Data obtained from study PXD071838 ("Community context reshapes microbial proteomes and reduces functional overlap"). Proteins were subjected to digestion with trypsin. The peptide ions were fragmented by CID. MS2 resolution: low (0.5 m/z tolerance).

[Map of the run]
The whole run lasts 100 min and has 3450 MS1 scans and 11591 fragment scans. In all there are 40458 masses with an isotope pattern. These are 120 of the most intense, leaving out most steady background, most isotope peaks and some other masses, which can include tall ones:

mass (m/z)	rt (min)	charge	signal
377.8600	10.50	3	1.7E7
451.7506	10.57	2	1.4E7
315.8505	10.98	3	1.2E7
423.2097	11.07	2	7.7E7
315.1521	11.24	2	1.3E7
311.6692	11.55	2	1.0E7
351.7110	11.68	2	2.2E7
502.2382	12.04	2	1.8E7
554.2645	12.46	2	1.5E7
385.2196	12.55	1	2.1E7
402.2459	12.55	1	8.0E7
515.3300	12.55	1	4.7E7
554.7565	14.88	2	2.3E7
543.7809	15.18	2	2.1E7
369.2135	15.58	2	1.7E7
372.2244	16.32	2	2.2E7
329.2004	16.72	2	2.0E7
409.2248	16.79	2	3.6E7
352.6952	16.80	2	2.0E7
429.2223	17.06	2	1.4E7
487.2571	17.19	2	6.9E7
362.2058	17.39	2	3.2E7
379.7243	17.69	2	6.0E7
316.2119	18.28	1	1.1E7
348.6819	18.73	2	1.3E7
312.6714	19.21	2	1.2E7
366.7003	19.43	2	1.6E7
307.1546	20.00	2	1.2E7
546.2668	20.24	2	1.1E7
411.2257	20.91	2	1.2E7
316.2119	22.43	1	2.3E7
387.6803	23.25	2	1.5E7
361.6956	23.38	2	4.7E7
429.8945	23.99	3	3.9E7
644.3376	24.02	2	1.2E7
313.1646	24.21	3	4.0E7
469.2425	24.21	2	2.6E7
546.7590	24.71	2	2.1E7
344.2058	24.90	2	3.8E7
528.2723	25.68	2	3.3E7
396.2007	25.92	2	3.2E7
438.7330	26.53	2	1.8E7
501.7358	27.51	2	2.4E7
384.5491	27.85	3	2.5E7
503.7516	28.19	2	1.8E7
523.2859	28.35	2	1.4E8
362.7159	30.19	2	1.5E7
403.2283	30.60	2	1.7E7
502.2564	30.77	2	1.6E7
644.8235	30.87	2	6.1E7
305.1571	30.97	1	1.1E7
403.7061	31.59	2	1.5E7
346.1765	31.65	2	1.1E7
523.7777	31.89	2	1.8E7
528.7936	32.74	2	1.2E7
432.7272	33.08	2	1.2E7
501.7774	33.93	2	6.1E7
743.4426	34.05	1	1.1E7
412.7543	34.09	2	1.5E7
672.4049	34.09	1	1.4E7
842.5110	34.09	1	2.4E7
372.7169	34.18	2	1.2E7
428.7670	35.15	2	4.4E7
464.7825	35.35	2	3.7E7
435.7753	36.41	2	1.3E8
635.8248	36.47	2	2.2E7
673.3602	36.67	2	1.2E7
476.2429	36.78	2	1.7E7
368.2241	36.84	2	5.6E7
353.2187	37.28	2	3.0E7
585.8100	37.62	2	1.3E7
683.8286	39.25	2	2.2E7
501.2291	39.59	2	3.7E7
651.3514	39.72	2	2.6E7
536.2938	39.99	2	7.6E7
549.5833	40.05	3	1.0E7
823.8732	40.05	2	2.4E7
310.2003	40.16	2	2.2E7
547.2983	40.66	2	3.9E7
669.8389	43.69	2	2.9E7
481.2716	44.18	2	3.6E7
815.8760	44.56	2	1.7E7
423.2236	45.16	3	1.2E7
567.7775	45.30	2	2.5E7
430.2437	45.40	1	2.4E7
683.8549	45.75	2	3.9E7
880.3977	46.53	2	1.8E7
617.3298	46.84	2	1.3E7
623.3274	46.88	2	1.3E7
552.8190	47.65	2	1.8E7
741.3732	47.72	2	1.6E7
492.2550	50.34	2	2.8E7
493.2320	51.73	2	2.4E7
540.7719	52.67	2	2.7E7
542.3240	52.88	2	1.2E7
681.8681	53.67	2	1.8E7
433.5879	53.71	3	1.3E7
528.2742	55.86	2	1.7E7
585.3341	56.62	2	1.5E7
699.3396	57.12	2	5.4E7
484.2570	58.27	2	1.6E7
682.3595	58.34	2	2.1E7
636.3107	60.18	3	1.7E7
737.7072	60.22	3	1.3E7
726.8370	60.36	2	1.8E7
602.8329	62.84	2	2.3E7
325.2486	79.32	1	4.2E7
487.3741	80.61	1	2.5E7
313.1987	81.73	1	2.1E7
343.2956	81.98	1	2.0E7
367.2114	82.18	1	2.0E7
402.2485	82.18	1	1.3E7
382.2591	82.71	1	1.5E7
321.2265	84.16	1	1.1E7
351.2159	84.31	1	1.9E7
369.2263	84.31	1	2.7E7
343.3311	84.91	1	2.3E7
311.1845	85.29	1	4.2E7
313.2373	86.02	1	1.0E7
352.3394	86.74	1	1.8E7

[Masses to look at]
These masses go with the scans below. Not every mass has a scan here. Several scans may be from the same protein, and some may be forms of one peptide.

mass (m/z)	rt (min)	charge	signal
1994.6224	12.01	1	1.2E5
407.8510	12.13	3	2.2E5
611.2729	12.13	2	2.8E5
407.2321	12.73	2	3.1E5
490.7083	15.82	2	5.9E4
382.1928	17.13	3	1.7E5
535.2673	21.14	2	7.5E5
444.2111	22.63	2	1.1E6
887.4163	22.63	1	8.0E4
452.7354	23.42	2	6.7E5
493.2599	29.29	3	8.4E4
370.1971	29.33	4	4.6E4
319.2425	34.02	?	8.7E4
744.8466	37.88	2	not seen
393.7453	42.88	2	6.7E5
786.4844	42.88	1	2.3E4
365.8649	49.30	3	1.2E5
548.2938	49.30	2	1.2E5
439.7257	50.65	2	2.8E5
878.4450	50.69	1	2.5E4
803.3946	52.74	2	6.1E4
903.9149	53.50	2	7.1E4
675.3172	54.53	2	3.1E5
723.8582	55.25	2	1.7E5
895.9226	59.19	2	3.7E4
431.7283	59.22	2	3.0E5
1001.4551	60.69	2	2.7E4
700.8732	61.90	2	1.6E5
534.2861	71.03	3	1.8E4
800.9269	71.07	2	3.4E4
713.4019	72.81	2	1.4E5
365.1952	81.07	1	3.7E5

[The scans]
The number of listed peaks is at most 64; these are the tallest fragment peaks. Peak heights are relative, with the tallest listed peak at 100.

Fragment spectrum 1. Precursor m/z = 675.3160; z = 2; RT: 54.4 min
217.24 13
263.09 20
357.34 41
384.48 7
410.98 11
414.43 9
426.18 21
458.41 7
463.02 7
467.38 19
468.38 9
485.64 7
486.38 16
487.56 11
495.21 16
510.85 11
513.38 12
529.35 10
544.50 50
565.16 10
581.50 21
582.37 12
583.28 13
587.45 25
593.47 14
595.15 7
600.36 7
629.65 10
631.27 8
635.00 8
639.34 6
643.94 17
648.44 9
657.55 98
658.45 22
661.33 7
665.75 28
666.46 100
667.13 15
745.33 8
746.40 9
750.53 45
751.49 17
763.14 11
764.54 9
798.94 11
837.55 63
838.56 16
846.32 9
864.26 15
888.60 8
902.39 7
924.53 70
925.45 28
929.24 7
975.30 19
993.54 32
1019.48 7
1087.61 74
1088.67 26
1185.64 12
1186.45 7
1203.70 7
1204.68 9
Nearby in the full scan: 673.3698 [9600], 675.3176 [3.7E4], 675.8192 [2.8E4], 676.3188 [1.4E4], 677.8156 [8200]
Peak identities: 263.09 b_2 | 357.34 y_3 | 426.18 b_3 | 463.02 y_8(2+) | 486.38 y_4 | 495.21 b_4-H2O | 513.38 b_4 | 544.50 y_9(2+) | 587.45 y_5 | 600.36 b_5 | 666.46 p-H2O(2+) | 745.33 b_6-H2O | 750.53 y_6 | 751.49 y_6 iso1 | 837.55 y_7 | 838.56 y_7 iso1 | 846.32 b_7-H2O | 924.53 y_8 | 925.45 y_8 iso1 | 993.54 b_8 | 1087.61 y_9 | 1088.67 y_9 iso1 | 1185.64 b_10-H2O or y_10-NH3 | 1203.70 b_10
Candidate peptides:
1. FDYSSYTEPIK, 0.99
Source protein: Uncharacterized protein (SAMN02745229_04124, A0A1M6GQI3, Butyrivibrio fibrisolvens)

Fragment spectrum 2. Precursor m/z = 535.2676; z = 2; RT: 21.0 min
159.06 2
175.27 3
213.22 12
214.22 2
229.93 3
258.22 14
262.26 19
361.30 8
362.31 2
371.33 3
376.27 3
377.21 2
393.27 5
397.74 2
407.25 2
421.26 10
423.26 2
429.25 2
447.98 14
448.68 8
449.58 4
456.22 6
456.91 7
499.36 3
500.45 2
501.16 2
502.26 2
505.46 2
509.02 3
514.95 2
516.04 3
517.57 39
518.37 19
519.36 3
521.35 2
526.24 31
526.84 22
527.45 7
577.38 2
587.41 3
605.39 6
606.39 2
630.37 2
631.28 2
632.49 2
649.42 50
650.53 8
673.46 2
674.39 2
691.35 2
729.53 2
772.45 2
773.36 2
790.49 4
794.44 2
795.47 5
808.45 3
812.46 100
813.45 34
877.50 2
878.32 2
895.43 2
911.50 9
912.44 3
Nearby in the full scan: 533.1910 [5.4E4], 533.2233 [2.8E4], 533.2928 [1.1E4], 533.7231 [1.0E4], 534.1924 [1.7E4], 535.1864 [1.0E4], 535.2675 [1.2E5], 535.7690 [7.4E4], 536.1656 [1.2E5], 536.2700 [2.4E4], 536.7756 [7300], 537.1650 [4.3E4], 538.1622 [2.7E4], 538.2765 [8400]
Peak identities: 175.27 y_1 | 258.22 b_3 | 262.26 y_2 | 361.30 y_3 | 362.31 y_3 iso1 | 393.27 a_4 | 421.26 b_4 | 526.24 p-H2O(2+) | 605.39 b_6-NH3 | 606.39 b_6-NH3 iso1 | 649.42 y_6 | 650.53 y_6 iso1 | 790.49 b_8-H2O | 794.44 y_7-H2O | 795.47 y_7-NH3 | 808.45 b_8 | 812.46 y_7 | 813.45 y_7 iso1 | 911.50 y_8 | 912.44 y_8 iso1
Candidate peptides:
1. TGVYNSSVSR, 0.99
Source protein: Uncharacterized protein (SAMN02745229_04124, A0A1M6GQI3, Butyrivibrio fibrisolvens)

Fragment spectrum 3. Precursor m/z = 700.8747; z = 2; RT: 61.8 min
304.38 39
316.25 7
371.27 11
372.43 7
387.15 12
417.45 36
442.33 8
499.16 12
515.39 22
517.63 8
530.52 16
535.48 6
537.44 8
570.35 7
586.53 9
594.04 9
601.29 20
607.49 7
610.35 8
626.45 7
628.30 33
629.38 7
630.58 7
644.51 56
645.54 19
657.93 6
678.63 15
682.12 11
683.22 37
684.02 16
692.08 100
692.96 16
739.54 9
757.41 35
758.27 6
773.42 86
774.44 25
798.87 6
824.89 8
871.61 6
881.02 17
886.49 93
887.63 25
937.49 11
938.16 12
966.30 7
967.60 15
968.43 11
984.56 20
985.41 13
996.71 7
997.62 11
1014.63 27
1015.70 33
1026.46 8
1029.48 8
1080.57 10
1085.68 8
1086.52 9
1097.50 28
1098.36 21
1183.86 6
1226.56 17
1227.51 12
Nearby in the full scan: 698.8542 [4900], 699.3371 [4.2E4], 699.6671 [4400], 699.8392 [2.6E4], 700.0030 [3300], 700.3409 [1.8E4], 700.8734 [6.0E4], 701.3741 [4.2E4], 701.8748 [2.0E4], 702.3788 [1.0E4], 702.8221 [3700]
Peak identities: 304.38 y_2 | 316.25 b_3 | 387.15 b_4 | 417.45 y_3 | 515.39 b_5 | 530.52 y_4 | 610.35 b_6-H2O | 626.45 y_5-H2O | 628.30 b_6 | 629.38 b_6 iso1 | 644.51 y_5 | 645.54 y_5 iso1 | 692.08 p-H2O(2+) | 739.54 b_7-H2O | 757.41 b_7 | 758.27 b_7 iso1 | 773.42 y_6 | 774.44 y_6 iso1 | 871.61 b_8 | 886.49 y_7 | 887.63 y_7 iso1 | 967.60 b_9-NH3 | 968.43 b_9-NH3 iso1 | 984.56 b_9 | 985.41 b_9 iso1 | 996.71 y_8-H2O | 997.62 y_8-NH3 | 1014.63 y_8 | 1080.57 b_10-NH3 | 1085.68 y_9 | 1097.50 b_10 | 1098.36 b_10 iso1 | 1226.56 b_11 | 1227.51 b_11 iso1
Candidate peptides:
1. LSDAQLENILER, 0.99
Source protein: Uncharacterized protein (SAMN02745229_04124, A0A1M6GQI3, Butyrivibrio fibrisolvens)

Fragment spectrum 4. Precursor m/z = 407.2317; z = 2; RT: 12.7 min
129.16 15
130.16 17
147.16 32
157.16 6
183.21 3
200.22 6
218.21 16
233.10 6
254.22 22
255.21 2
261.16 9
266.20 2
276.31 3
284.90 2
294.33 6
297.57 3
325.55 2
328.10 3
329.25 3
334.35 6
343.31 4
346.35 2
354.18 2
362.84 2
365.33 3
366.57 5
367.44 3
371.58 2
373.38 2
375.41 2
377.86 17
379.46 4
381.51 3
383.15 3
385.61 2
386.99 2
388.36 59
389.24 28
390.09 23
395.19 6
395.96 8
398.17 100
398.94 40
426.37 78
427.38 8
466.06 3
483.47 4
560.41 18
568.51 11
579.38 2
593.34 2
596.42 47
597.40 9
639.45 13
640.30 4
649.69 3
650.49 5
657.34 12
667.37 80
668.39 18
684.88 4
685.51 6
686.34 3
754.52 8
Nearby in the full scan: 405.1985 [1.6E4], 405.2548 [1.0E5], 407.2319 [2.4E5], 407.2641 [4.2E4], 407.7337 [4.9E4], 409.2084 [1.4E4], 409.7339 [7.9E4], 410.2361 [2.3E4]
Peak identities: 129.16 a_1 or y_1-H2O | 130.16 y_1-NH3 | 147.16 y_1 | 200.22 y_2-H2O | 218.21 y_2 | 254.22 b_2 | 294.33 b_3-NH3 | 329.25 y_7(2+) | 388.36 y_4 | 398.17 p-H2O(2+) | 426.37 b_4 | 427.38 b_4 iso1 | 560.41 y_6 | 579.38 b_6-NH3 | 596.42 b_6 | 597.40 b_6 iso1 | 639.45 a_7 or y_7-H2O | 657.34 y_7 | 667.37 b_7 | 668.39 b_7 iso1
Candidate peptides:
1. RPGDGIAK, 0.99
Source protein: Uncharacterized protein (SAMN02745229_04124, A0A1M6GQI3, Butyrivibrio fibrisolvens)

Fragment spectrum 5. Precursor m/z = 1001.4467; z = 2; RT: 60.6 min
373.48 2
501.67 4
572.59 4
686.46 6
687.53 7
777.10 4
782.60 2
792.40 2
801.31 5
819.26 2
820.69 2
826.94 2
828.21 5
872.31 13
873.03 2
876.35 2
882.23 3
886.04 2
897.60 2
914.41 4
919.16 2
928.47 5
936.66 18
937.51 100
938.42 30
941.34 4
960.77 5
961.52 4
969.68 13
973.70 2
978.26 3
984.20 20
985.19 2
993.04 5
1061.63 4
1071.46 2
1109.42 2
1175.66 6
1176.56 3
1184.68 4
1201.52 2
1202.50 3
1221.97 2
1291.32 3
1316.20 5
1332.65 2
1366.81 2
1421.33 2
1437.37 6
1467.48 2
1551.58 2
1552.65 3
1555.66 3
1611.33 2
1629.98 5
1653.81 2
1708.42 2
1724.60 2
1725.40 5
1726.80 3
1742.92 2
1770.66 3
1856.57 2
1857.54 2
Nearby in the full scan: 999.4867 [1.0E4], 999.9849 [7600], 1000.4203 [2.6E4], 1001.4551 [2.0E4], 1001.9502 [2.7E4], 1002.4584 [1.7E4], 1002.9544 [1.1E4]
Peak identities: 572.59 y_5 | 686.46 y_6 | 801.31 y_7 | 826.94 y_14(2+) | 914.41 y_8 | 941.34 b_8 | 1061.63 y_9 | 1071.46 b_9-NH3 | 1175.66 y_10 | 1176.56 y_10 iso1 | 1201.52 b_10 | 1551.58 y_13 | 1742.92 b_15
Candidate peptides:
1. M[Oxidation]SDTNM[Oxidation]DNFLDNAQIIK, 0.99
Source protein: Uncharacterized protein (SAMN02745229_04124, A0A1M6GQI3, Butyrivibrio fibrisolvens)

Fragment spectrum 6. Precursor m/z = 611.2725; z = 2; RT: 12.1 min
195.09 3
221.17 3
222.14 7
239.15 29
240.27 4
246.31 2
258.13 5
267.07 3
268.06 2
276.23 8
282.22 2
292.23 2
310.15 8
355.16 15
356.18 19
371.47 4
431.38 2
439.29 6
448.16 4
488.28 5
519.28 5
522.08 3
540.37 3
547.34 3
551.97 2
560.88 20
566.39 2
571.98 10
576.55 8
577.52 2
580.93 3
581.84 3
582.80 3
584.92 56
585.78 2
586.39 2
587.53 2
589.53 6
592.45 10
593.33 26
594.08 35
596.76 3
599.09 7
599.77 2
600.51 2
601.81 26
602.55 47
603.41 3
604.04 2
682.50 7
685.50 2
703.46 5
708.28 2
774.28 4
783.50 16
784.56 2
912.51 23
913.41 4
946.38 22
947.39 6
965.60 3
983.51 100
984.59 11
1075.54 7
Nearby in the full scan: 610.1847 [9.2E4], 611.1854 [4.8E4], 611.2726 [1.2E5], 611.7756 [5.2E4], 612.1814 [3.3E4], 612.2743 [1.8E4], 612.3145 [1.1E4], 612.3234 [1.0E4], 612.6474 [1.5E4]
Peak identities: 221.17 b_2-H2O | 239.15 b_2 | 258.13 y_2-H2O | 276.23 y_2 | 282.22 a_3 | 292.23 b_3-H2O | 310.15 b_3 | 439.29 b_4 | 519.28 y_5 | 540.37 b_5 | 560.88 y_10(2+) | 602.55 p-H2O(2+) | 682.50 y_6 | 685.50 b_6-H2O | 703.46 b_6 | 774.28 b_7 | 783.50 y_7 | 784.56 y_7 iso1 | 912.51 y_8 | 913.41 y_8 iso1 | 946.38 b_9 | 947.39 b_9 iso1 | 965.60 y_9-H2O | 983.51 y_9 | 984.59 y_9 iso1 | 1075.54 b_10
Candidate peptides:
1. THAETYAGDEK, 0.99
Source protein: Uncharacterized protein (SAMN02745229_04124, A0A1M6GQI3, Butyrivibrio fibrisolvens)

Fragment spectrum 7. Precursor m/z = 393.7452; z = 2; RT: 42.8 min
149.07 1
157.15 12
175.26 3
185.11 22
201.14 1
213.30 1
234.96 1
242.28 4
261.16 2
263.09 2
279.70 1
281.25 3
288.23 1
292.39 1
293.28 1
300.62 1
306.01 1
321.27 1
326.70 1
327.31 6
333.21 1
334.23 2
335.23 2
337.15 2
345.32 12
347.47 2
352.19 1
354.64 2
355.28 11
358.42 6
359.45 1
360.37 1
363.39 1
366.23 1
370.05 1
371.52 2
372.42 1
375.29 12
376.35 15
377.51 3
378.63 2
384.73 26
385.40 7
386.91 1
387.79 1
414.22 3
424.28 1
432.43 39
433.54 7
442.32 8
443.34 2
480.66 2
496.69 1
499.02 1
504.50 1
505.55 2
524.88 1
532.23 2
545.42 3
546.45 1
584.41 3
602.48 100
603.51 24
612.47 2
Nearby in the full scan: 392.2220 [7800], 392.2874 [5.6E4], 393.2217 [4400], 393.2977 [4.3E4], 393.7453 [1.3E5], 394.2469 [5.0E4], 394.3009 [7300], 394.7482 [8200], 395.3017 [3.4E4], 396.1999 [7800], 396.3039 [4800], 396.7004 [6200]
Peak identities: 157.15 y_1-H2O or a_2 | 175.26 y_1 | 185.11 b_2 | 242.28 b_3 | 345.32 y_3 | 355.28 b_4 | 358.42 y_7(2+) | 384.73 p-H2O(2+) | 432.43 y_4 | 433.54 y_4 iso1 | 442.32 b_5 | 443.34 b_5 iso1 | 545.42 y_5 | 546.45 y_5 iso1 | 584.41 y_6-H2O | 602.48 y_6 | 603.51 y_6 iso1
Candidate peptides:
1. ALGLSGLR, 0.99
Source protein: Uncharacterized protein (SAMN02745229_04124, A0A1M6GQI3, Butyrivibrio fibrisolvens)

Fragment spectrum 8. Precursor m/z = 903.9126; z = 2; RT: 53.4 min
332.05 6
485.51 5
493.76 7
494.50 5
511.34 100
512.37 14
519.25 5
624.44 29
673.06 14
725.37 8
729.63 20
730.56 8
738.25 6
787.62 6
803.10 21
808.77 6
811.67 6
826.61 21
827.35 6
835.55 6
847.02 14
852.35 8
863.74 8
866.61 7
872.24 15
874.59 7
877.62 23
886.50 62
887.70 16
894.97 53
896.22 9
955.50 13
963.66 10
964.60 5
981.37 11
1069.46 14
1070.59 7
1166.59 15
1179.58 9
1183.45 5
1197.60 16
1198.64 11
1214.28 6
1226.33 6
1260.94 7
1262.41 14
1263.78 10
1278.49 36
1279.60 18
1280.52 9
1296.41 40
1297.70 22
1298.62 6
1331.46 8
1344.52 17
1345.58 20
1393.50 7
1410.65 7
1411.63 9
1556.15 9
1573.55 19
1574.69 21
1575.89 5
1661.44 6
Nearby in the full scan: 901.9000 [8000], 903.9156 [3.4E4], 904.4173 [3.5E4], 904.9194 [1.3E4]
Peak identities: 332.05 b_3-H2O | 511.34 y_4 | 512.37 y_4 iso1 | 624.44 y_5 | 673.06 y_11(2+) | 725.37 y_6 | 729.63 y_12(2+) | 738.25 b_6 | 803.10 y_13(2+) | 826.61 y_7 | 852.35 b_7 | 894.97 p-H2O(2+) | 955.50 y_8 | 981.37 b_8 | 1069.46 y_9 | 1070.59 y_9 iso1 | 1166.59 b_10-NH3 | 1179.58 y_10-H2O | 1183.45 b_10 | 1197.60 y_10 | 1198.64 y_10 iso1 | 1278.49 b_11-H2O | 1296.41 b_11 | 1344.52 y_11 | 1393.50 b_12-NH3 | 1410.65 b_12 | 1573.55 b_13 | 1574.69 b_13 iso1
Candidate peptides:
1. DSFLM[Oxidation]QNETTINYSK, 0.99
Source protein: Uncharacterized protein (SAMN02745229_04124, A0A1M6GQI3, Butyrivibrio fibrisolvens)

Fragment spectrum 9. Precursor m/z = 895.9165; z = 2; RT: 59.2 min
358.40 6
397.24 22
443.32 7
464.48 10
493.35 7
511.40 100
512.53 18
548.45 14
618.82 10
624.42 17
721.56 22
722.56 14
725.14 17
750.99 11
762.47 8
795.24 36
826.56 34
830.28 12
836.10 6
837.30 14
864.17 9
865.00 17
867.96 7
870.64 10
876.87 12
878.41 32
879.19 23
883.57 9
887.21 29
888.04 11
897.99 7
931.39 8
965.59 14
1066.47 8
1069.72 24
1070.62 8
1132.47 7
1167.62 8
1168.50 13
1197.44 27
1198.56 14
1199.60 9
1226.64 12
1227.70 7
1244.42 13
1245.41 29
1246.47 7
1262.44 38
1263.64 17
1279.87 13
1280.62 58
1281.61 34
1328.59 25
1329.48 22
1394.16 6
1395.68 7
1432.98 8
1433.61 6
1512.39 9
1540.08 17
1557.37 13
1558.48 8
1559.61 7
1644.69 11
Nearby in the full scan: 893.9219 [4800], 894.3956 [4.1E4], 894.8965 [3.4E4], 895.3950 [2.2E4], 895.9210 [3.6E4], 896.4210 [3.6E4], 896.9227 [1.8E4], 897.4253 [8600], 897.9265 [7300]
Against scan 8, the neutral mass is about 15.99 Da lighter. Shared peaks include that scan's y_4, y_5, y_7, y_9 and y_10. Shifted by that mass, divided by the ion's charge: scan 8's b_8 to 965.59, b_10 to 1167.62, b_11 to 1280.62, y_11 to 1328.59, y_12(2+) to 721.56.
Peak identities: 397.24 y_3 | 493.35 y_4-H2O | 511.40 y_4 | 512.53 y_4 iso1 | 624.42 y_5 | 721.56 y_12(2+) | 795.24 y_13(2+) | 826.56 y_7 | 887.21 p-H2O(2+) | 965.59 b_8 | 1066.47 b_9 | 1069.72 y_9 | 1070.62 y_9 iso1 | 1167.62 b_10 | 1197.44 y_10 | 1198.56 y_10 iso1 | 1280.62 b_11 | 1281.61 b_11 iso1 | 1328.59 y_11 | 1329.48 y_11 iso1 | 1644.69 b_14
Candidate peptides:
1. DSFLMQNETTINYSK, 0.99
Source protein: Uncharacterized protein (SAMN02745229_04124, A0A1M6GQI3, Butyrivibrio fibrisolvens)

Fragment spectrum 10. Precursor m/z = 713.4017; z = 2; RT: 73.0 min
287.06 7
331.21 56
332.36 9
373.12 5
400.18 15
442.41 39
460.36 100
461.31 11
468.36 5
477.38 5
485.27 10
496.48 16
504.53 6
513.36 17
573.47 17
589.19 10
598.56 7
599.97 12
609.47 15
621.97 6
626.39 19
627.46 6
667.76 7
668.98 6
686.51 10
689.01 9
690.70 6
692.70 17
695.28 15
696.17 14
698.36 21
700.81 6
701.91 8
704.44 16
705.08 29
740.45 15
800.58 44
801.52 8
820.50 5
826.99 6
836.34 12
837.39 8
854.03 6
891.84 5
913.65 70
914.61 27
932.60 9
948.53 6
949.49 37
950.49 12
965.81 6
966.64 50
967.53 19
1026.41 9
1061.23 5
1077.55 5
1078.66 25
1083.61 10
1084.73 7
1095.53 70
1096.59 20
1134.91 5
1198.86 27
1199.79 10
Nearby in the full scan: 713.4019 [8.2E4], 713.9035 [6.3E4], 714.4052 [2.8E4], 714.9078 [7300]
Peak identities: 331.21 y_3 | 400.18 b_4 | 460.36 y_4 | 461.31 y_4 iso1 | 485.27 a_5 | 513.36 b_5 | 573.47 y_5 | 599.97 y_11(2+) | 609.47 b_6-NH3 | 626.39 b_6 | 627.46 b_6 iso1 | 686.51 y_6 | 704.44 p-H2O(2+) | 740.45 b_7 | 800.58 y_7 | 801.52 y_7 iso1 | 913.65 y_8 | 914.61 y_8 iso1 | 948.53 b_9-H2O | 966.64 b_9 | 967.53 b_9 iso1 | 1077.55 b_10-H2O | 1078.66 b_10-NH3 | 1083.61 y_10 | 1084.73 y_10 iso1 | 1198.86 y_11 | 1199.79 y_11 iso1
Candidate peptides:
1. INDGILNLIEPSK, 0.99
Source protein: Uncharacterized protein (SAMN02745229_04124, A0A1M6GQI3, Butyrivibrio fibrisolvens)

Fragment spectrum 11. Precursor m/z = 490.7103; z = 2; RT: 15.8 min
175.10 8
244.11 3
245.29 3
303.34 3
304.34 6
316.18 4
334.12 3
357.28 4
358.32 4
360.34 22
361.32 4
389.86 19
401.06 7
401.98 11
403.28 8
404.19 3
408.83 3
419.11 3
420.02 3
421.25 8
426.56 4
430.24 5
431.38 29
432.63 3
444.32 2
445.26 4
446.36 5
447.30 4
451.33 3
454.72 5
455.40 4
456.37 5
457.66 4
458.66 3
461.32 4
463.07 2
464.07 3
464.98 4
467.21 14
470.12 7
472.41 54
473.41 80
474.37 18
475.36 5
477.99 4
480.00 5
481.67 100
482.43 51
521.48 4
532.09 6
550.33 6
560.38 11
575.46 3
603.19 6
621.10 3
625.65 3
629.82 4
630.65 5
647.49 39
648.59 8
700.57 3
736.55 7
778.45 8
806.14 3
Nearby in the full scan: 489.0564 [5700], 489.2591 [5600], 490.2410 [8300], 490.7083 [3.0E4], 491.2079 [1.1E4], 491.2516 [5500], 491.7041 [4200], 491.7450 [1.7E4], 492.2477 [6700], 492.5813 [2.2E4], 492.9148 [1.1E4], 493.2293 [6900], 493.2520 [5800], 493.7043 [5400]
Peak identities: 303.34 y_2 | 316.18 b_3-H2O | 360.34 y_3 | 361.32 y_3 iso1 | 389.86 y_7(2+) | 403.28 b_4-H2O | 421.25 b_4 | 431.38 y_4 | 481.67 p-H2O(2+) | 550.33 b_5 | 560.38 y_5 | 647.49 y_6 | 648.59 y_6 iso1
Candidate peptides:
1. DSMSEAGQR, 0.99
Source protein: Uncharacterized protein (SAMN02745229_04124, A0A1M6GQI3, Butyrivibrio fibrisolvens)

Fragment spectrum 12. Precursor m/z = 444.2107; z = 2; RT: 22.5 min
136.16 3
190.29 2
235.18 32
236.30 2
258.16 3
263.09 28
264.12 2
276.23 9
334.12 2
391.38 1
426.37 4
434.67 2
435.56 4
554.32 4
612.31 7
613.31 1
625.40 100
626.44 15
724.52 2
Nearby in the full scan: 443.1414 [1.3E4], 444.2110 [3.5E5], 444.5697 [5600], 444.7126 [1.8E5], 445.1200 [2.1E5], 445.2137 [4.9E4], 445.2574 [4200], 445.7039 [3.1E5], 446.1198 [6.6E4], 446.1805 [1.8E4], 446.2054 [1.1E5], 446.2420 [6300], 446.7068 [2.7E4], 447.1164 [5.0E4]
Peak identities: 235.18 a_2 | 258.16 y_2-H2O | 263.09 b_2 | 276.23 y_2 | 334.12 b_3 | 391.38 y_3 | 435.56 p-H2O(2+) | 554.32 y_4 | 612.31 b_5 | 613.31 b_5 iso1 | 625.40 y_5 | 626.44 y_5 iso1
Candidate peptides:
1. YVAYDEK, 0.99
Source protein: Uncharacterized protein (SAMN02745229_04124, A0A1M6GQI3, Butyrivibrio fibrisolvens)

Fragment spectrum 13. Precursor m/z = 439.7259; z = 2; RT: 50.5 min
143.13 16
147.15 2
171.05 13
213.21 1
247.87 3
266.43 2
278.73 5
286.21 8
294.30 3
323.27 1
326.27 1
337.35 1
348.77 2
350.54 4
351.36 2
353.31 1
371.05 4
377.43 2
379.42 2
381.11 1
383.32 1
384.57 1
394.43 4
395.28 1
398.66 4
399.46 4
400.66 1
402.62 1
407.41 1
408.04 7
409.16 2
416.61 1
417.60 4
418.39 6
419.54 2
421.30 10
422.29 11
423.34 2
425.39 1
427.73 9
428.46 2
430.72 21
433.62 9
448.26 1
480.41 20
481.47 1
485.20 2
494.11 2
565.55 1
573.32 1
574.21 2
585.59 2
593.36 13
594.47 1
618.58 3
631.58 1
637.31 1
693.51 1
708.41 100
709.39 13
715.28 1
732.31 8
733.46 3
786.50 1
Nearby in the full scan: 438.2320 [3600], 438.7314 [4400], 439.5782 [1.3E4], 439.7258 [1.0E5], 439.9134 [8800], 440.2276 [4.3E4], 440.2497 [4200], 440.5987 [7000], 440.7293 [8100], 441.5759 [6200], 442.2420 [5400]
Peak identities: 143.13 a_2 | 171.05 b_2 | 286.21 b_3 | 294.30 y_2 | 399.46 b_4 | 430.72 p-H2O(2+) | 480.41 y_3 | 481.47 y_3 iso1 | 585.59 b_5 | 593.36 y_4 | 594.47 y_4 iso1 | 708.41 y_5 | 709.39 y_5 iso1 | 732.31 b_6 | 733.46 b_6 iso1
Candidate peptides:
1. GIDLWM[Oxidation]K, 0.85
2. none of these, 0.15
Source protein: Uncharacterized protein (SAMN02745229_04124, A0A1M6GQI3, Butyrivibrio fibrisolvens)

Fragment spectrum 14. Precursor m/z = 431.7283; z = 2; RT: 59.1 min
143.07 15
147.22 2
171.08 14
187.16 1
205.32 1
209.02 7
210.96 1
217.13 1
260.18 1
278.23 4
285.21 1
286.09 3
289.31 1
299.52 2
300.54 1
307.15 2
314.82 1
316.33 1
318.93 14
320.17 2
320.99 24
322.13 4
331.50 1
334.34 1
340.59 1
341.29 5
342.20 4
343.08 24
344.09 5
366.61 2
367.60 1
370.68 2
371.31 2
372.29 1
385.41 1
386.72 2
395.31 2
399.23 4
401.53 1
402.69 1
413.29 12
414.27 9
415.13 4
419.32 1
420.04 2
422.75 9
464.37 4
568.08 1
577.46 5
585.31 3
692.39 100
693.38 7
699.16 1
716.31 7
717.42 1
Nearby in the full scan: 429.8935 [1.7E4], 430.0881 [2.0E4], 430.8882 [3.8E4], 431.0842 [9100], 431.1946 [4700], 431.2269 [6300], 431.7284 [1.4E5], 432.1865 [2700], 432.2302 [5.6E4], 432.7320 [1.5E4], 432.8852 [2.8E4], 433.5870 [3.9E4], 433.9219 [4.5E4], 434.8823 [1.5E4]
Relative to scan 13, the neutral mass is about 16.00 Da lighter. The peaks in common include scan 13's b_2, b_3, b_4 and b_5. Moved by the same mass: scan 13's b_6 to 716.31, y_2 to 278.23, y_3 to 464.37, y_4 to 577.46, y_5 to 692.39.
Peak identities: 143.07 a_2 | 147.22 y_1 | 171.08 b_2 | 278.23 y_2 | 286.09 b_3 | 371.31 a_4 | 399.23 b_4 | 422.75 p-H2O(2+) | 464.37 y_3 | 577.46 y_4 | 585.31 b_5 | 692.39 y_5 | 693.38 y_5 iso1 | 716.31 b_6 | 717.42 b_6 iso1
Candidate peptides:
1. GIDLWMK, 0.80
2. none of these, 0.20
Source protein: Uncharacterized protein (SAMN02745229_04124, A0A1M6GQI3, Butyrivibrio fibrisolvens), if the peptide is right

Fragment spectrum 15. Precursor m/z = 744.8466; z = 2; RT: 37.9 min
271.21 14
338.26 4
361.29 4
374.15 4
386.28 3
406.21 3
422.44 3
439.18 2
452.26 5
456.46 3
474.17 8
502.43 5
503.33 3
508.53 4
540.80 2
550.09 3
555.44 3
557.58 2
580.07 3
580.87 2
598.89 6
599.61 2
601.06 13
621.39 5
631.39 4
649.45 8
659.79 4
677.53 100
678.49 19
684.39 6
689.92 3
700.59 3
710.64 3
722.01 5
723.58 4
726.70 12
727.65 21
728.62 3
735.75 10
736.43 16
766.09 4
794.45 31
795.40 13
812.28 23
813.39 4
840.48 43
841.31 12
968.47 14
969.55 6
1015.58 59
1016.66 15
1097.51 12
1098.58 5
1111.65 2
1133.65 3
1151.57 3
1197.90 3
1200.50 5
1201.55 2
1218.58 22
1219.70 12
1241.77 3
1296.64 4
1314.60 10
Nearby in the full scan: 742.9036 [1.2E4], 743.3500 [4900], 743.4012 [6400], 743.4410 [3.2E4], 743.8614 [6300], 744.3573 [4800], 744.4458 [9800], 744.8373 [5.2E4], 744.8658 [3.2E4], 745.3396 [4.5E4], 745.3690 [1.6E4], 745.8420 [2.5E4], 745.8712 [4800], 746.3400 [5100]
Peak identities: 338.26 y_2 | 374.15 b_3-H2O | 452.26 y_3 | 598.89 y_9(2+) | 621.39 a_5 | 631.39 b_5-H2O | 649.45 b_5 | 677.53 y_5 | 678.49 y_5 iso1 | 735.75 p-H2O(2+) | 794.45 b_6-H2O | 812.28 b_6 | 813.39 b_6 iso1 | 840.48 y_6 | 841.31 y_6 iso1 | 968.47 y_7 | 969.55 y_7 iso1 | 1097.51 y_8 | 1098.58 y_8 iso1 | 1133.65 b_9-H2O | 1151.57 b_9 | 1296.64 b_10-H2O | 1314.60 b_10
Candidate peptides:
1. EYVEQYPQNYR, 0.90
Source protein: Uncharacterized protein (SAMN02745229_04124, A0A1M6GQI3, Butyrivibrio fibrisolvens)

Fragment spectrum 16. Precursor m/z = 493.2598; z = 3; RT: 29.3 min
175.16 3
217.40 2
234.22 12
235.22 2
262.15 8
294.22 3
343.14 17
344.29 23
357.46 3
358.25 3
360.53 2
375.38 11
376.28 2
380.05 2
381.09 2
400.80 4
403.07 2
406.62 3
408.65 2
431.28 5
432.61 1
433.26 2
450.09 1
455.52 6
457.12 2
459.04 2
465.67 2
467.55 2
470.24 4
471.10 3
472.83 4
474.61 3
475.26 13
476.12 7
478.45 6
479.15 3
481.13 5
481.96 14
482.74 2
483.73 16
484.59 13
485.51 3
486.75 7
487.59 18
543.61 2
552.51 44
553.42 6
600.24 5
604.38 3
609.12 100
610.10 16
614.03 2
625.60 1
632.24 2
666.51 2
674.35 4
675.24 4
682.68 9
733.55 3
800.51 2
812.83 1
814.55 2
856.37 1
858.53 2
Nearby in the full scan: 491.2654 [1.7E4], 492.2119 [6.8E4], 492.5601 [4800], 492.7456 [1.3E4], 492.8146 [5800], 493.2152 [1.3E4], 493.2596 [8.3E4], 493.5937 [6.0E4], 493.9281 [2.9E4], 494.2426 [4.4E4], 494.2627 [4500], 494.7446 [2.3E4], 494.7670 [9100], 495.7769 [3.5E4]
Peak identities: 175.16 y_1 | 234.22 a_2 | 262.15 b_2 | 343.14 y_3-NH3 | 375.38 b_3 | 376.28 b_3 iso1 | 431.28 y_7(2+) | 470.24 b_4-H2O | 475.26 y_4 | 487.59 p-H2O(3+) | 552.51 y_9(2+) | 604.38 y_5 | 609.12 y_10(2+) | 682.68 y_11(2+) | 733.55 y_6
Candidate peptides:
1. NFIIEKEEDGKR, 0.99
Source protein: Uncharacterized protein (SAMN02745229_04124, A0A1M6GQI3, Butyrivibrio fibrisolvens)

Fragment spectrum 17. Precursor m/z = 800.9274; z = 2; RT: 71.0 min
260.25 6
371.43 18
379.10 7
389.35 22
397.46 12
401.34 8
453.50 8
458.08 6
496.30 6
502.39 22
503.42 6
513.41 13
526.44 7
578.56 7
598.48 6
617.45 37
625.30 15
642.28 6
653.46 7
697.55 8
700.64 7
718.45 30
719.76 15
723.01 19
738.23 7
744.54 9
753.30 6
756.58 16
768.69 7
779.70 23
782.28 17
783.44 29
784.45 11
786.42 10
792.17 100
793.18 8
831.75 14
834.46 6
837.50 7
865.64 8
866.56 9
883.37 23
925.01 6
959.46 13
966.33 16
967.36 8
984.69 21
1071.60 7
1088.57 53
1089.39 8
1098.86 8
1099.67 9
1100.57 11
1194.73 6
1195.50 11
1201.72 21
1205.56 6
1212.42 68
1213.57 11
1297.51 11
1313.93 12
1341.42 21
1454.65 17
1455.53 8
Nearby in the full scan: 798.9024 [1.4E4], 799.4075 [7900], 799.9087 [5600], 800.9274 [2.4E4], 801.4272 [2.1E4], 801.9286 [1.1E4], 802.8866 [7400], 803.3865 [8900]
Peak identities: 260.25 y_2 | 389.35 y_3 | 496.30 b_5-NH3 | 502.39 y_4 | 503.42 y_4 iso1 | 513.41 b_5 | 617.45 y_5 | 625.30 b_6-NH3 | 642.28 b_6 | 718.45 y_6 | 723.01 y_12(2+) | 753.30 b_7-NH3 | 792.17 p-H2O(2+) | 831.75 y_7 | 865.64 b_8-H2O | 866.56 b_8-NH3 | 883.37 b_8 | 959.46 y_8 | 984.69 b_9 | 1088.57 y_9 | 1089.39 y_9 iso1 | 1099.67 b_10 | 1194.73 b_11-H2O | 1195.50 b_11-NH3 | 1201.72 y_10 | 1212.42 b_11 | 1213.57 b_11 iso1 | 1454.65 b_13 | 1455.53 b_13 iso1
Candidate peptides:
1. GVENLEQLTDIELK, 0.99
Source protein: Uncharacterized protein (SAMN02745229_04124, A0A1M6GQI3, Butyrivibrio fibrisolvens)

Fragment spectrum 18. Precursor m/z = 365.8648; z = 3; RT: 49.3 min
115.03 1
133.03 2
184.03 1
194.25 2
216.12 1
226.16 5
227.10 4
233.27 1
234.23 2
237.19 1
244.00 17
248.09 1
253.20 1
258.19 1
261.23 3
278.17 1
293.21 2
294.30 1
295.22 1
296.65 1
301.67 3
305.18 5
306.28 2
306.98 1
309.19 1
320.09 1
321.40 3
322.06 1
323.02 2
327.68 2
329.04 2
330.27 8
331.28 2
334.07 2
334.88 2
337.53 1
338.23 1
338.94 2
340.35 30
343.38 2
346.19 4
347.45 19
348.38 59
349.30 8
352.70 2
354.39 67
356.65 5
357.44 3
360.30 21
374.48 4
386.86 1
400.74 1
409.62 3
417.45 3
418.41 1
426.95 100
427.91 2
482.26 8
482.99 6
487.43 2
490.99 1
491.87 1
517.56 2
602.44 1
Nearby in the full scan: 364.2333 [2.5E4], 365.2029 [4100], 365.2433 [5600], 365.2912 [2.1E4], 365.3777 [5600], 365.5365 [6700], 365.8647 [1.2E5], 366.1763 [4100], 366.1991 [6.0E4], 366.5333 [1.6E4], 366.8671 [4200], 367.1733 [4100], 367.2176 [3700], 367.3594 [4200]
Peak identities: 226.16 b_2-H2O | 244.00 b_2 or y_4(2+) | 261.23 y_2 | 305.18 b_5(2+) | 340.35 b_3-NH3 | 360.30 p-H2O(3+) | 374.48 y_3 | 426.95 y_7(2+)
Candidate peptides:
1. DQLHDLLNK, 0.98
Source protein: Uncharacterized protein (SAMN02745229_04124, A0A1M6GQI3, Butyrivibrio fibrisolvens)

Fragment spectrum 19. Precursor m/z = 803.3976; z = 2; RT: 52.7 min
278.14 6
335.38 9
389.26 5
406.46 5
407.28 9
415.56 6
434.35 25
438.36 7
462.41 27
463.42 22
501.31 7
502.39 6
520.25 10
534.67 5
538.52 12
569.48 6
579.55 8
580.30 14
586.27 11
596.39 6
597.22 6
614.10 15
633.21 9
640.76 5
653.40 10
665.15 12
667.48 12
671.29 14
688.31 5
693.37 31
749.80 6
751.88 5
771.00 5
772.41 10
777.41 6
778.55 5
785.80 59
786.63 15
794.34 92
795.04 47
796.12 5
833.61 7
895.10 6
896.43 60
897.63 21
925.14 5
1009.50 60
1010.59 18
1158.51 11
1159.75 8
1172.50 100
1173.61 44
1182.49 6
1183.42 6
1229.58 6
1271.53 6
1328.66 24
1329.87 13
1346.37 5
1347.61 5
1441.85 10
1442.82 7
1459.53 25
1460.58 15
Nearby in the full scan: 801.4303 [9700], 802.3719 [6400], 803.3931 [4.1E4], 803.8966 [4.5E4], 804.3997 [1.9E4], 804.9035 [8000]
Peak identities: 278.14 b_2 | 335.38 b_3 | 389.26 y_6-H2O(2+) | 434.35 b_4 | 520.25 y_4-H2O | 538.52 y_4 | 580.30 b_5-NH3 | 665.15 y_11(2+) | 667.48 y_5 | 693.37 b_6-NH3 | 777.41 y_6-H2O | 794.34 p-H2O(2+) | 896.43 y_7 | 1009.50 y_8 | 1010.59 y_8 iso1 | 1172.50 y_9 | 1173.61 y_9 iso1 | 1271.53 y_10 | 1328.66 y_11 | 1459.53 b_12 | 1460.58 b_12 iso1
Candidate peptides:
1. YNGVYITQEDYIK, 0.99
Source protein: Uncharacterized protein (SAMN02745229_04124, A0A1M6GQI3, Butyrivibrio fibrisolvens)

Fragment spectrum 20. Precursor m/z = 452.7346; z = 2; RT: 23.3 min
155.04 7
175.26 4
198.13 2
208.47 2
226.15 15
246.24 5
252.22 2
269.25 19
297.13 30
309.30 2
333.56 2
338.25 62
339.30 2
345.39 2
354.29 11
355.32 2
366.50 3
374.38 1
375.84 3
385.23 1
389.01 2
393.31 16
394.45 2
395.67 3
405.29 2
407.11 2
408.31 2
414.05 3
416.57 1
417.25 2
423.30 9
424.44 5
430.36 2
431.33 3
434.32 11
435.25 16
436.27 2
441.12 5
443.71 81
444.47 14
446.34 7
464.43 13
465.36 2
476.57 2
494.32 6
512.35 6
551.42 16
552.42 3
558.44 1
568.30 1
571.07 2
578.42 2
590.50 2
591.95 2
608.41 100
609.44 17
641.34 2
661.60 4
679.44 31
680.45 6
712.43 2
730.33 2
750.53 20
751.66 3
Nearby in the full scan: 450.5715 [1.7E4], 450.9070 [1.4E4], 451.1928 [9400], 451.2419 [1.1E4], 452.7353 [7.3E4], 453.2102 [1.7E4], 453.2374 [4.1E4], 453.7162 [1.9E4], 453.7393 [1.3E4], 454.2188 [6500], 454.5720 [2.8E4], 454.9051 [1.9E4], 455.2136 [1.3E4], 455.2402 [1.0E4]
Peak identities: 155.04 b_2 | 175.26 y_1 | 226.15 b_3 | 246.24 y_2 | 269.25 a_4 | 297.13 b_4 | 354.29 b_5 | 355.32 b_5 iso1 | 375.84 y_8(2+) | 393.31 y_3 | 394.45 y_3 iso1 | 423.30 b_6-H2O | 443.71 p-H2O(2+) | 446.34 y_4-H2O | 464.43 y_4 | 465.36 y_4 iso1 | 494.32 b_7-H2O | 512.35 b_7 | 551.42 y_5 | 552.42 y_5 iso1 | 608.41 y_6 | 609.44 y_6 iso1 | 641.34 b_8-H2O | 679.44 y_7 | 680.45 y_7 iso1 | 712.43 b_9-H2O | 750.53 y_8 | 751.66 y_8 iso1
Candidate peptides:
1. GPAAGSAFAR, 0.99
Source protein: Uncharacterized protein (SAMN02745229_04124, A0A1M6GQI3, Butyrivibrio fibrisolvens)

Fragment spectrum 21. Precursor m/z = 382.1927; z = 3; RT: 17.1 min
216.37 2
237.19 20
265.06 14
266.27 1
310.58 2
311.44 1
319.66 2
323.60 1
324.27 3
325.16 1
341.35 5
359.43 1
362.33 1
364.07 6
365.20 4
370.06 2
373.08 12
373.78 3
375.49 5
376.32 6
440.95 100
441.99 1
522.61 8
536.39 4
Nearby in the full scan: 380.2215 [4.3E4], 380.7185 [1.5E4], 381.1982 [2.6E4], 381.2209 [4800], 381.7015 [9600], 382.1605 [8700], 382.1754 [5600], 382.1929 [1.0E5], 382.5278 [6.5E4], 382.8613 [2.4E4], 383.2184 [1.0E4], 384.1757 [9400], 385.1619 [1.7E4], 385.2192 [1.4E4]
Peak identities: 237.19 a_2 | 265.06 b_2 | 373.08 y_3 | 440.95 y_7(2+) | 522.61 y_8(2+)
Candidate peptides:
1. TYIEQHPEK, 0.70
2. none of these, 0.30
Source protein: Uncharacterized protein (SAMN02745229_04124, A0A1M6GQI3, Butyrivibrio fibrisolvens), if the peptide is right

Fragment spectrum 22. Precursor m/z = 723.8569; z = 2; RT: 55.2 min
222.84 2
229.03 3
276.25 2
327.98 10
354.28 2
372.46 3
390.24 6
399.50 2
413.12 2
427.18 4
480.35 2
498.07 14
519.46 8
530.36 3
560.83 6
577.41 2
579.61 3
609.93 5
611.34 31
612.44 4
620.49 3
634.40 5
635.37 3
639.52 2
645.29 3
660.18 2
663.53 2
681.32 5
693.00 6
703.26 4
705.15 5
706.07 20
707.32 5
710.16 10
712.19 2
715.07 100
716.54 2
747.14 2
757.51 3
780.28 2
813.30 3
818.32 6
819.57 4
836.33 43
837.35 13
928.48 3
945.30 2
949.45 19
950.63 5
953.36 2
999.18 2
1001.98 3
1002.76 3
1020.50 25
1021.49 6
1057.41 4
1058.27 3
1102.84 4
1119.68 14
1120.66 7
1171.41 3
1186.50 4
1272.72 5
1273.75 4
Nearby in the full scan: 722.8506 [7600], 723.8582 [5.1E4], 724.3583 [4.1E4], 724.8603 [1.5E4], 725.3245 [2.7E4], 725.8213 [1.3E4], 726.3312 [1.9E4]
Peak identities: 229.03 b_2 | 276.25 y_2 | 327.98 b_3 | 390.24 y_3 | 427.18 b_4 | 480.35 b_5-H2O | 498.07 b_5 | 519.46 y_4 | 609.93 y_11(2+) | 611.34 b_6 | 612.44 b_6 iso1 | 634.40 y_5 | 703.26 y_6-H2O | 715.07 p-H2O(2+) | 818.32 y_7-H2O | 836.33 y_7 | 837.35 y_7 iso1 | 928.48 b_9 | 949.45 y_8 | 950.63 y_8 iso1 | 1020.50 y_9 | 1021.49 y_9 iso1 | 1057.41 b_10 | 1058.27 b_10 iso1 | 1119.68 y_10 | 1120.66 y_10 iso1 | 1272.72 b_12 | 1273.75 b_12 iso1
Candidate peptides:
1. DLVVAIDSDENTR, 0.99
Source protein: Uncharacterized protein (SAMN02745229_04124, A0A1M6GQI3, Butyrivibrio fibrisolvens)

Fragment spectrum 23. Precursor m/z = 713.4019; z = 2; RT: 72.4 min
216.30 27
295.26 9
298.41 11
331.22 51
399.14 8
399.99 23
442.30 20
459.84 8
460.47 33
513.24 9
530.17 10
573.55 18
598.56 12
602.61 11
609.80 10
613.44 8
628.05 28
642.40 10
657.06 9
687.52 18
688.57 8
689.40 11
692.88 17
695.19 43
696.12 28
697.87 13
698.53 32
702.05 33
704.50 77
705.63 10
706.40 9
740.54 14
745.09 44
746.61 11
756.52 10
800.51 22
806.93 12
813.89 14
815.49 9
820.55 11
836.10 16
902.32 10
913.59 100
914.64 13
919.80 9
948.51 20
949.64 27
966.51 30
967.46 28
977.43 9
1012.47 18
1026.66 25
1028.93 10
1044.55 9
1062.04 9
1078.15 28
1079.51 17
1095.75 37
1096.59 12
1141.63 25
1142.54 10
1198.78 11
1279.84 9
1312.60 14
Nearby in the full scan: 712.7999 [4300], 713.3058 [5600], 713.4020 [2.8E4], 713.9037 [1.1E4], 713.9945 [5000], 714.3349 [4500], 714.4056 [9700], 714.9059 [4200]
The same precursor as scan 10. The peaks in common include that scan's b_7, b_9, y_3, y_4, y_5, y_7, y_8 and y_11.
Peak identities: 331.22 y_3 | 442.30 y_4-H2O | 460.47 y_4 | 513.24 b_5 | 573.55 y_5 | 657.06 y_12(2+) | 704.50 p-H2O(2+) | 740.54 b_7 | 800.51 y_7 | 913.59 y_8 | 914.64 y_8 iso1 | 948.51 b_9-H2O | 949.64 b_9-NH3 | 966.51 b_9 | 1026.66 y_9 | 1095.75 b_10 | 1096.59 b_10 iso1 | 1198.78 y_11 | 1279.84 b_12 | 1312.60 y_12
Candidate peptides:
1. INDGILNLIEPSK, 0.99
Source protein: Uncharacterized protein (SAMN02745229_04124, A0A1M6GQI3, Butyrivibrio fibrisolvens)

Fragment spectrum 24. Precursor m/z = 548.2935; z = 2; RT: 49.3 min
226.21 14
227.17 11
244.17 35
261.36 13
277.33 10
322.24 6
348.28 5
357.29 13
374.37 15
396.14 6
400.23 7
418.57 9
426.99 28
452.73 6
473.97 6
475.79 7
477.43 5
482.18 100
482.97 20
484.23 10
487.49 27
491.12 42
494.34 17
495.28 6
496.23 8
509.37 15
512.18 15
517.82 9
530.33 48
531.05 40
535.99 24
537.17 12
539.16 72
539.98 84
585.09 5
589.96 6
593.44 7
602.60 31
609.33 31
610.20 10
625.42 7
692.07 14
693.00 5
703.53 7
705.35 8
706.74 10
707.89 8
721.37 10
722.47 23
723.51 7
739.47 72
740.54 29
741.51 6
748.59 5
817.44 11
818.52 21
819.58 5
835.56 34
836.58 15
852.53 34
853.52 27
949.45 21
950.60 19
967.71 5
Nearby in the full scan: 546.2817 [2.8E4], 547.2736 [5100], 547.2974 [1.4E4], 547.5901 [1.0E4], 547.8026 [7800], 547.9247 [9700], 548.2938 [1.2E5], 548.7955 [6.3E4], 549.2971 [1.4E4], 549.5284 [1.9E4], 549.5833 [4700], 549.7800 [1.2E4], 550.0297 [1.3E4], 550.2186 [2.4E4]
Same neutral mass as scan 18, in a different charge state and at about the same time. Recurring here: that scan's y_2, y_3 and y_7(2+).
Peak identities: 226.21 b_2-H2O | 244.17 b_2 | 261.36 y_2 | 357.29 b_3 | 374.37 y_3 | 426.99 y_7(2+) | 477.43 b_4-NH3 | 487.49 y_4 | 491.12 y_8(2+) | 494.34 b_4 | 495.28 b_4 iso1 | 539.16 p-H2O(2+) | 602.60 y_5 | 609.33 b_5 | 610.20 b_5 iso1 | 705.35 b_6-NH3 | 722.47 b_6 | 723.51 b_6 iso1 | 739.47 y_6 | 740.54 y_6 iso1 | 817.44 b_7-H2O | 818.52 b_7-NH3 | 819.58 b_7-NH3 iso1 | 835.56 b_7 | 836.58 b_7 iso1 | 852.53 y_7 | 949.45 b_8
Candidate peptides:
1. DQLHDLLNK, 0.99
Source protein: Uncharacterized protein (SAMN02745229_04124, A0A1M6GQI3, Butyrivibrio fibrisolvens)

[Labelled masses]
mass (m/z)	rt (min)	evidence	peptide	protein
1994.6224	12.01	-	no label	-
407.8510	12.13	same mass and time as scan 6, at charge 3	THAETYAGDEK	Uncharacterized protein (A0A1M6GQI3)
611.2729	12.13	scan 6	THAETYAGDEK	Uncharacterized protein (A0A1M6GQI3)
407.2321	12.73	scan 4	RPGDGIAK	Uncharacterized protein (A0A1M6GQI3)
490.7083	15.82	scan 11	DSMSEAGQR	Uncharacterized protein (A0A1M6GQI3)
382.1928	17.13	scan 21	TYIEQHPEK (uncertain)	Uncharacterized protein (A0A1M6GQI3), if the peptide is right
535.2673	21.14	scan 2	TGVYNSSVSR	Uncharacterized protein (A0A1M6GQI3)
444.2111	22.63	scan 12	YVAYDEK	Uncharacterized protein (A0A1M6GQI3)
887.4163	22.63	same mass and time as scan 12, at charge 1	YVAYDEK	Uncharacterized protein (A0A1M6GQI3)
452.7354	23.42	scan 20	GPAAGSAFAR	Uncharacterized protein (A0A1M6GQI3)
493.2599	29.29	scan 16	NFIIEKEEDGKR	Uncharacterized protein (A0A1M6GQI3)
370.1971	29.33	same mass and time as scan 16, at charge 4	NFIIEKEEDGKR	Uncharacterized protein (A0A1M6GQI3)
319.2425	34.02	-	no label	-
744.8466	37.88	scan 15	EYVEQYPQNYR	Uncharacterized protein (A0A1M6GQI3)
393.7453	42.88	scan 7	ALGLSGLR	Uncharacterized protein (A0A1M6GQI3)
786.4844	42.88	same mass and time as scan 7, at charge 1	ALGLSGLR	Uncharacterized protein (A0A1M6GQI3)
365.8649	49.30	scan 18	DQLHDLLNK	Uncharacterized protein (A0A1M6GQI3)
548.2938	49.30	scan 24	DQLHDLLNK	Uncharacterized protein (A0A1M6GQI3)
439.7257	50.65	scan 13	GIDLWM[Oxidation]K	Uncharacterized protein (A0A1M6GQI3)
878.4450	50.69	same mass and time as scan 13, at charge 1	GIDLWM[Oxidation]K	Uncharacterized protein (A0A1M6GQI3)
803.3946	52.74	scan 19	YNGVYITQEDYIK	Uncharacterized protein (A0A1M6GQI3)
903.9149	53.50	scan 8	DSFLM[Oxidation]QNETTINYSK	Uncharacterized protein (A0A1M6GQI3)
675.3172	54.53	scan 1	FDYSSYTEPIK	Uncharacterized protein (A0A1M6GQI3)
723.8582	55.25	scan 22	DLVVAIDSDENTR	Uncharacterized protein (A0A1M6GQI3)
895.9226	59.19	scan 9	DSFLMQNETTINYSK	Uncharacterized protein (A0A1M6GQI3)
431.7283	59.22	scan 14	GIDLWMK (uncertain)	Uncharacterized protein (A0A1M6GQI3), if the peptide is right
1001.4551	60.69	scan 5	M[Oxidation]SDTNM[Oxidation]DNFLDNAQIIK	Uncharacterized protein (A0A1M6GQI3)
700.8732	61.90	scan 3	LSDAQLENILER	Uncharacterized protein (A0A1M6GQI3)
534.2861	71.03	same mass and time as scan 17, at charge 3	GVENLEQLTDIELK	Uncharacterized protein (A0A1M6GQI3)
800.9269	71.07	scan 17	GVENLEQLTDIELK	Uncharacterized protein (A0A1M6GQI3)
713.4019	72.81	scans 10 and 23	INDGILNLIEPSK	Uncharacterized protein (A0A1M6GQI3)
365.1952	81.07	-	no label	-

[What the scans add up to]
- Scans 1, 2, 3, 4, 5, 6, 7, 8, 9, 10, 11, 12, 13, 15, 16, 17, 18, 19, 20, 22, 23 and 24: 19 peptides of Uncharacterized protein (SAMN02745229_04124, A0A1M6GQI3, Butyrivibrio fibrisolvens). These scans cover residues 55-63, 130-138, 163-173, 183-192, 254-265, 320-329, 355-381, 620-645, 774-790, 817-829, 871-883, 897-909, 1042-1056 and 1109-1133 of its 1223 residues. Scans 14 and 21 may belong here too.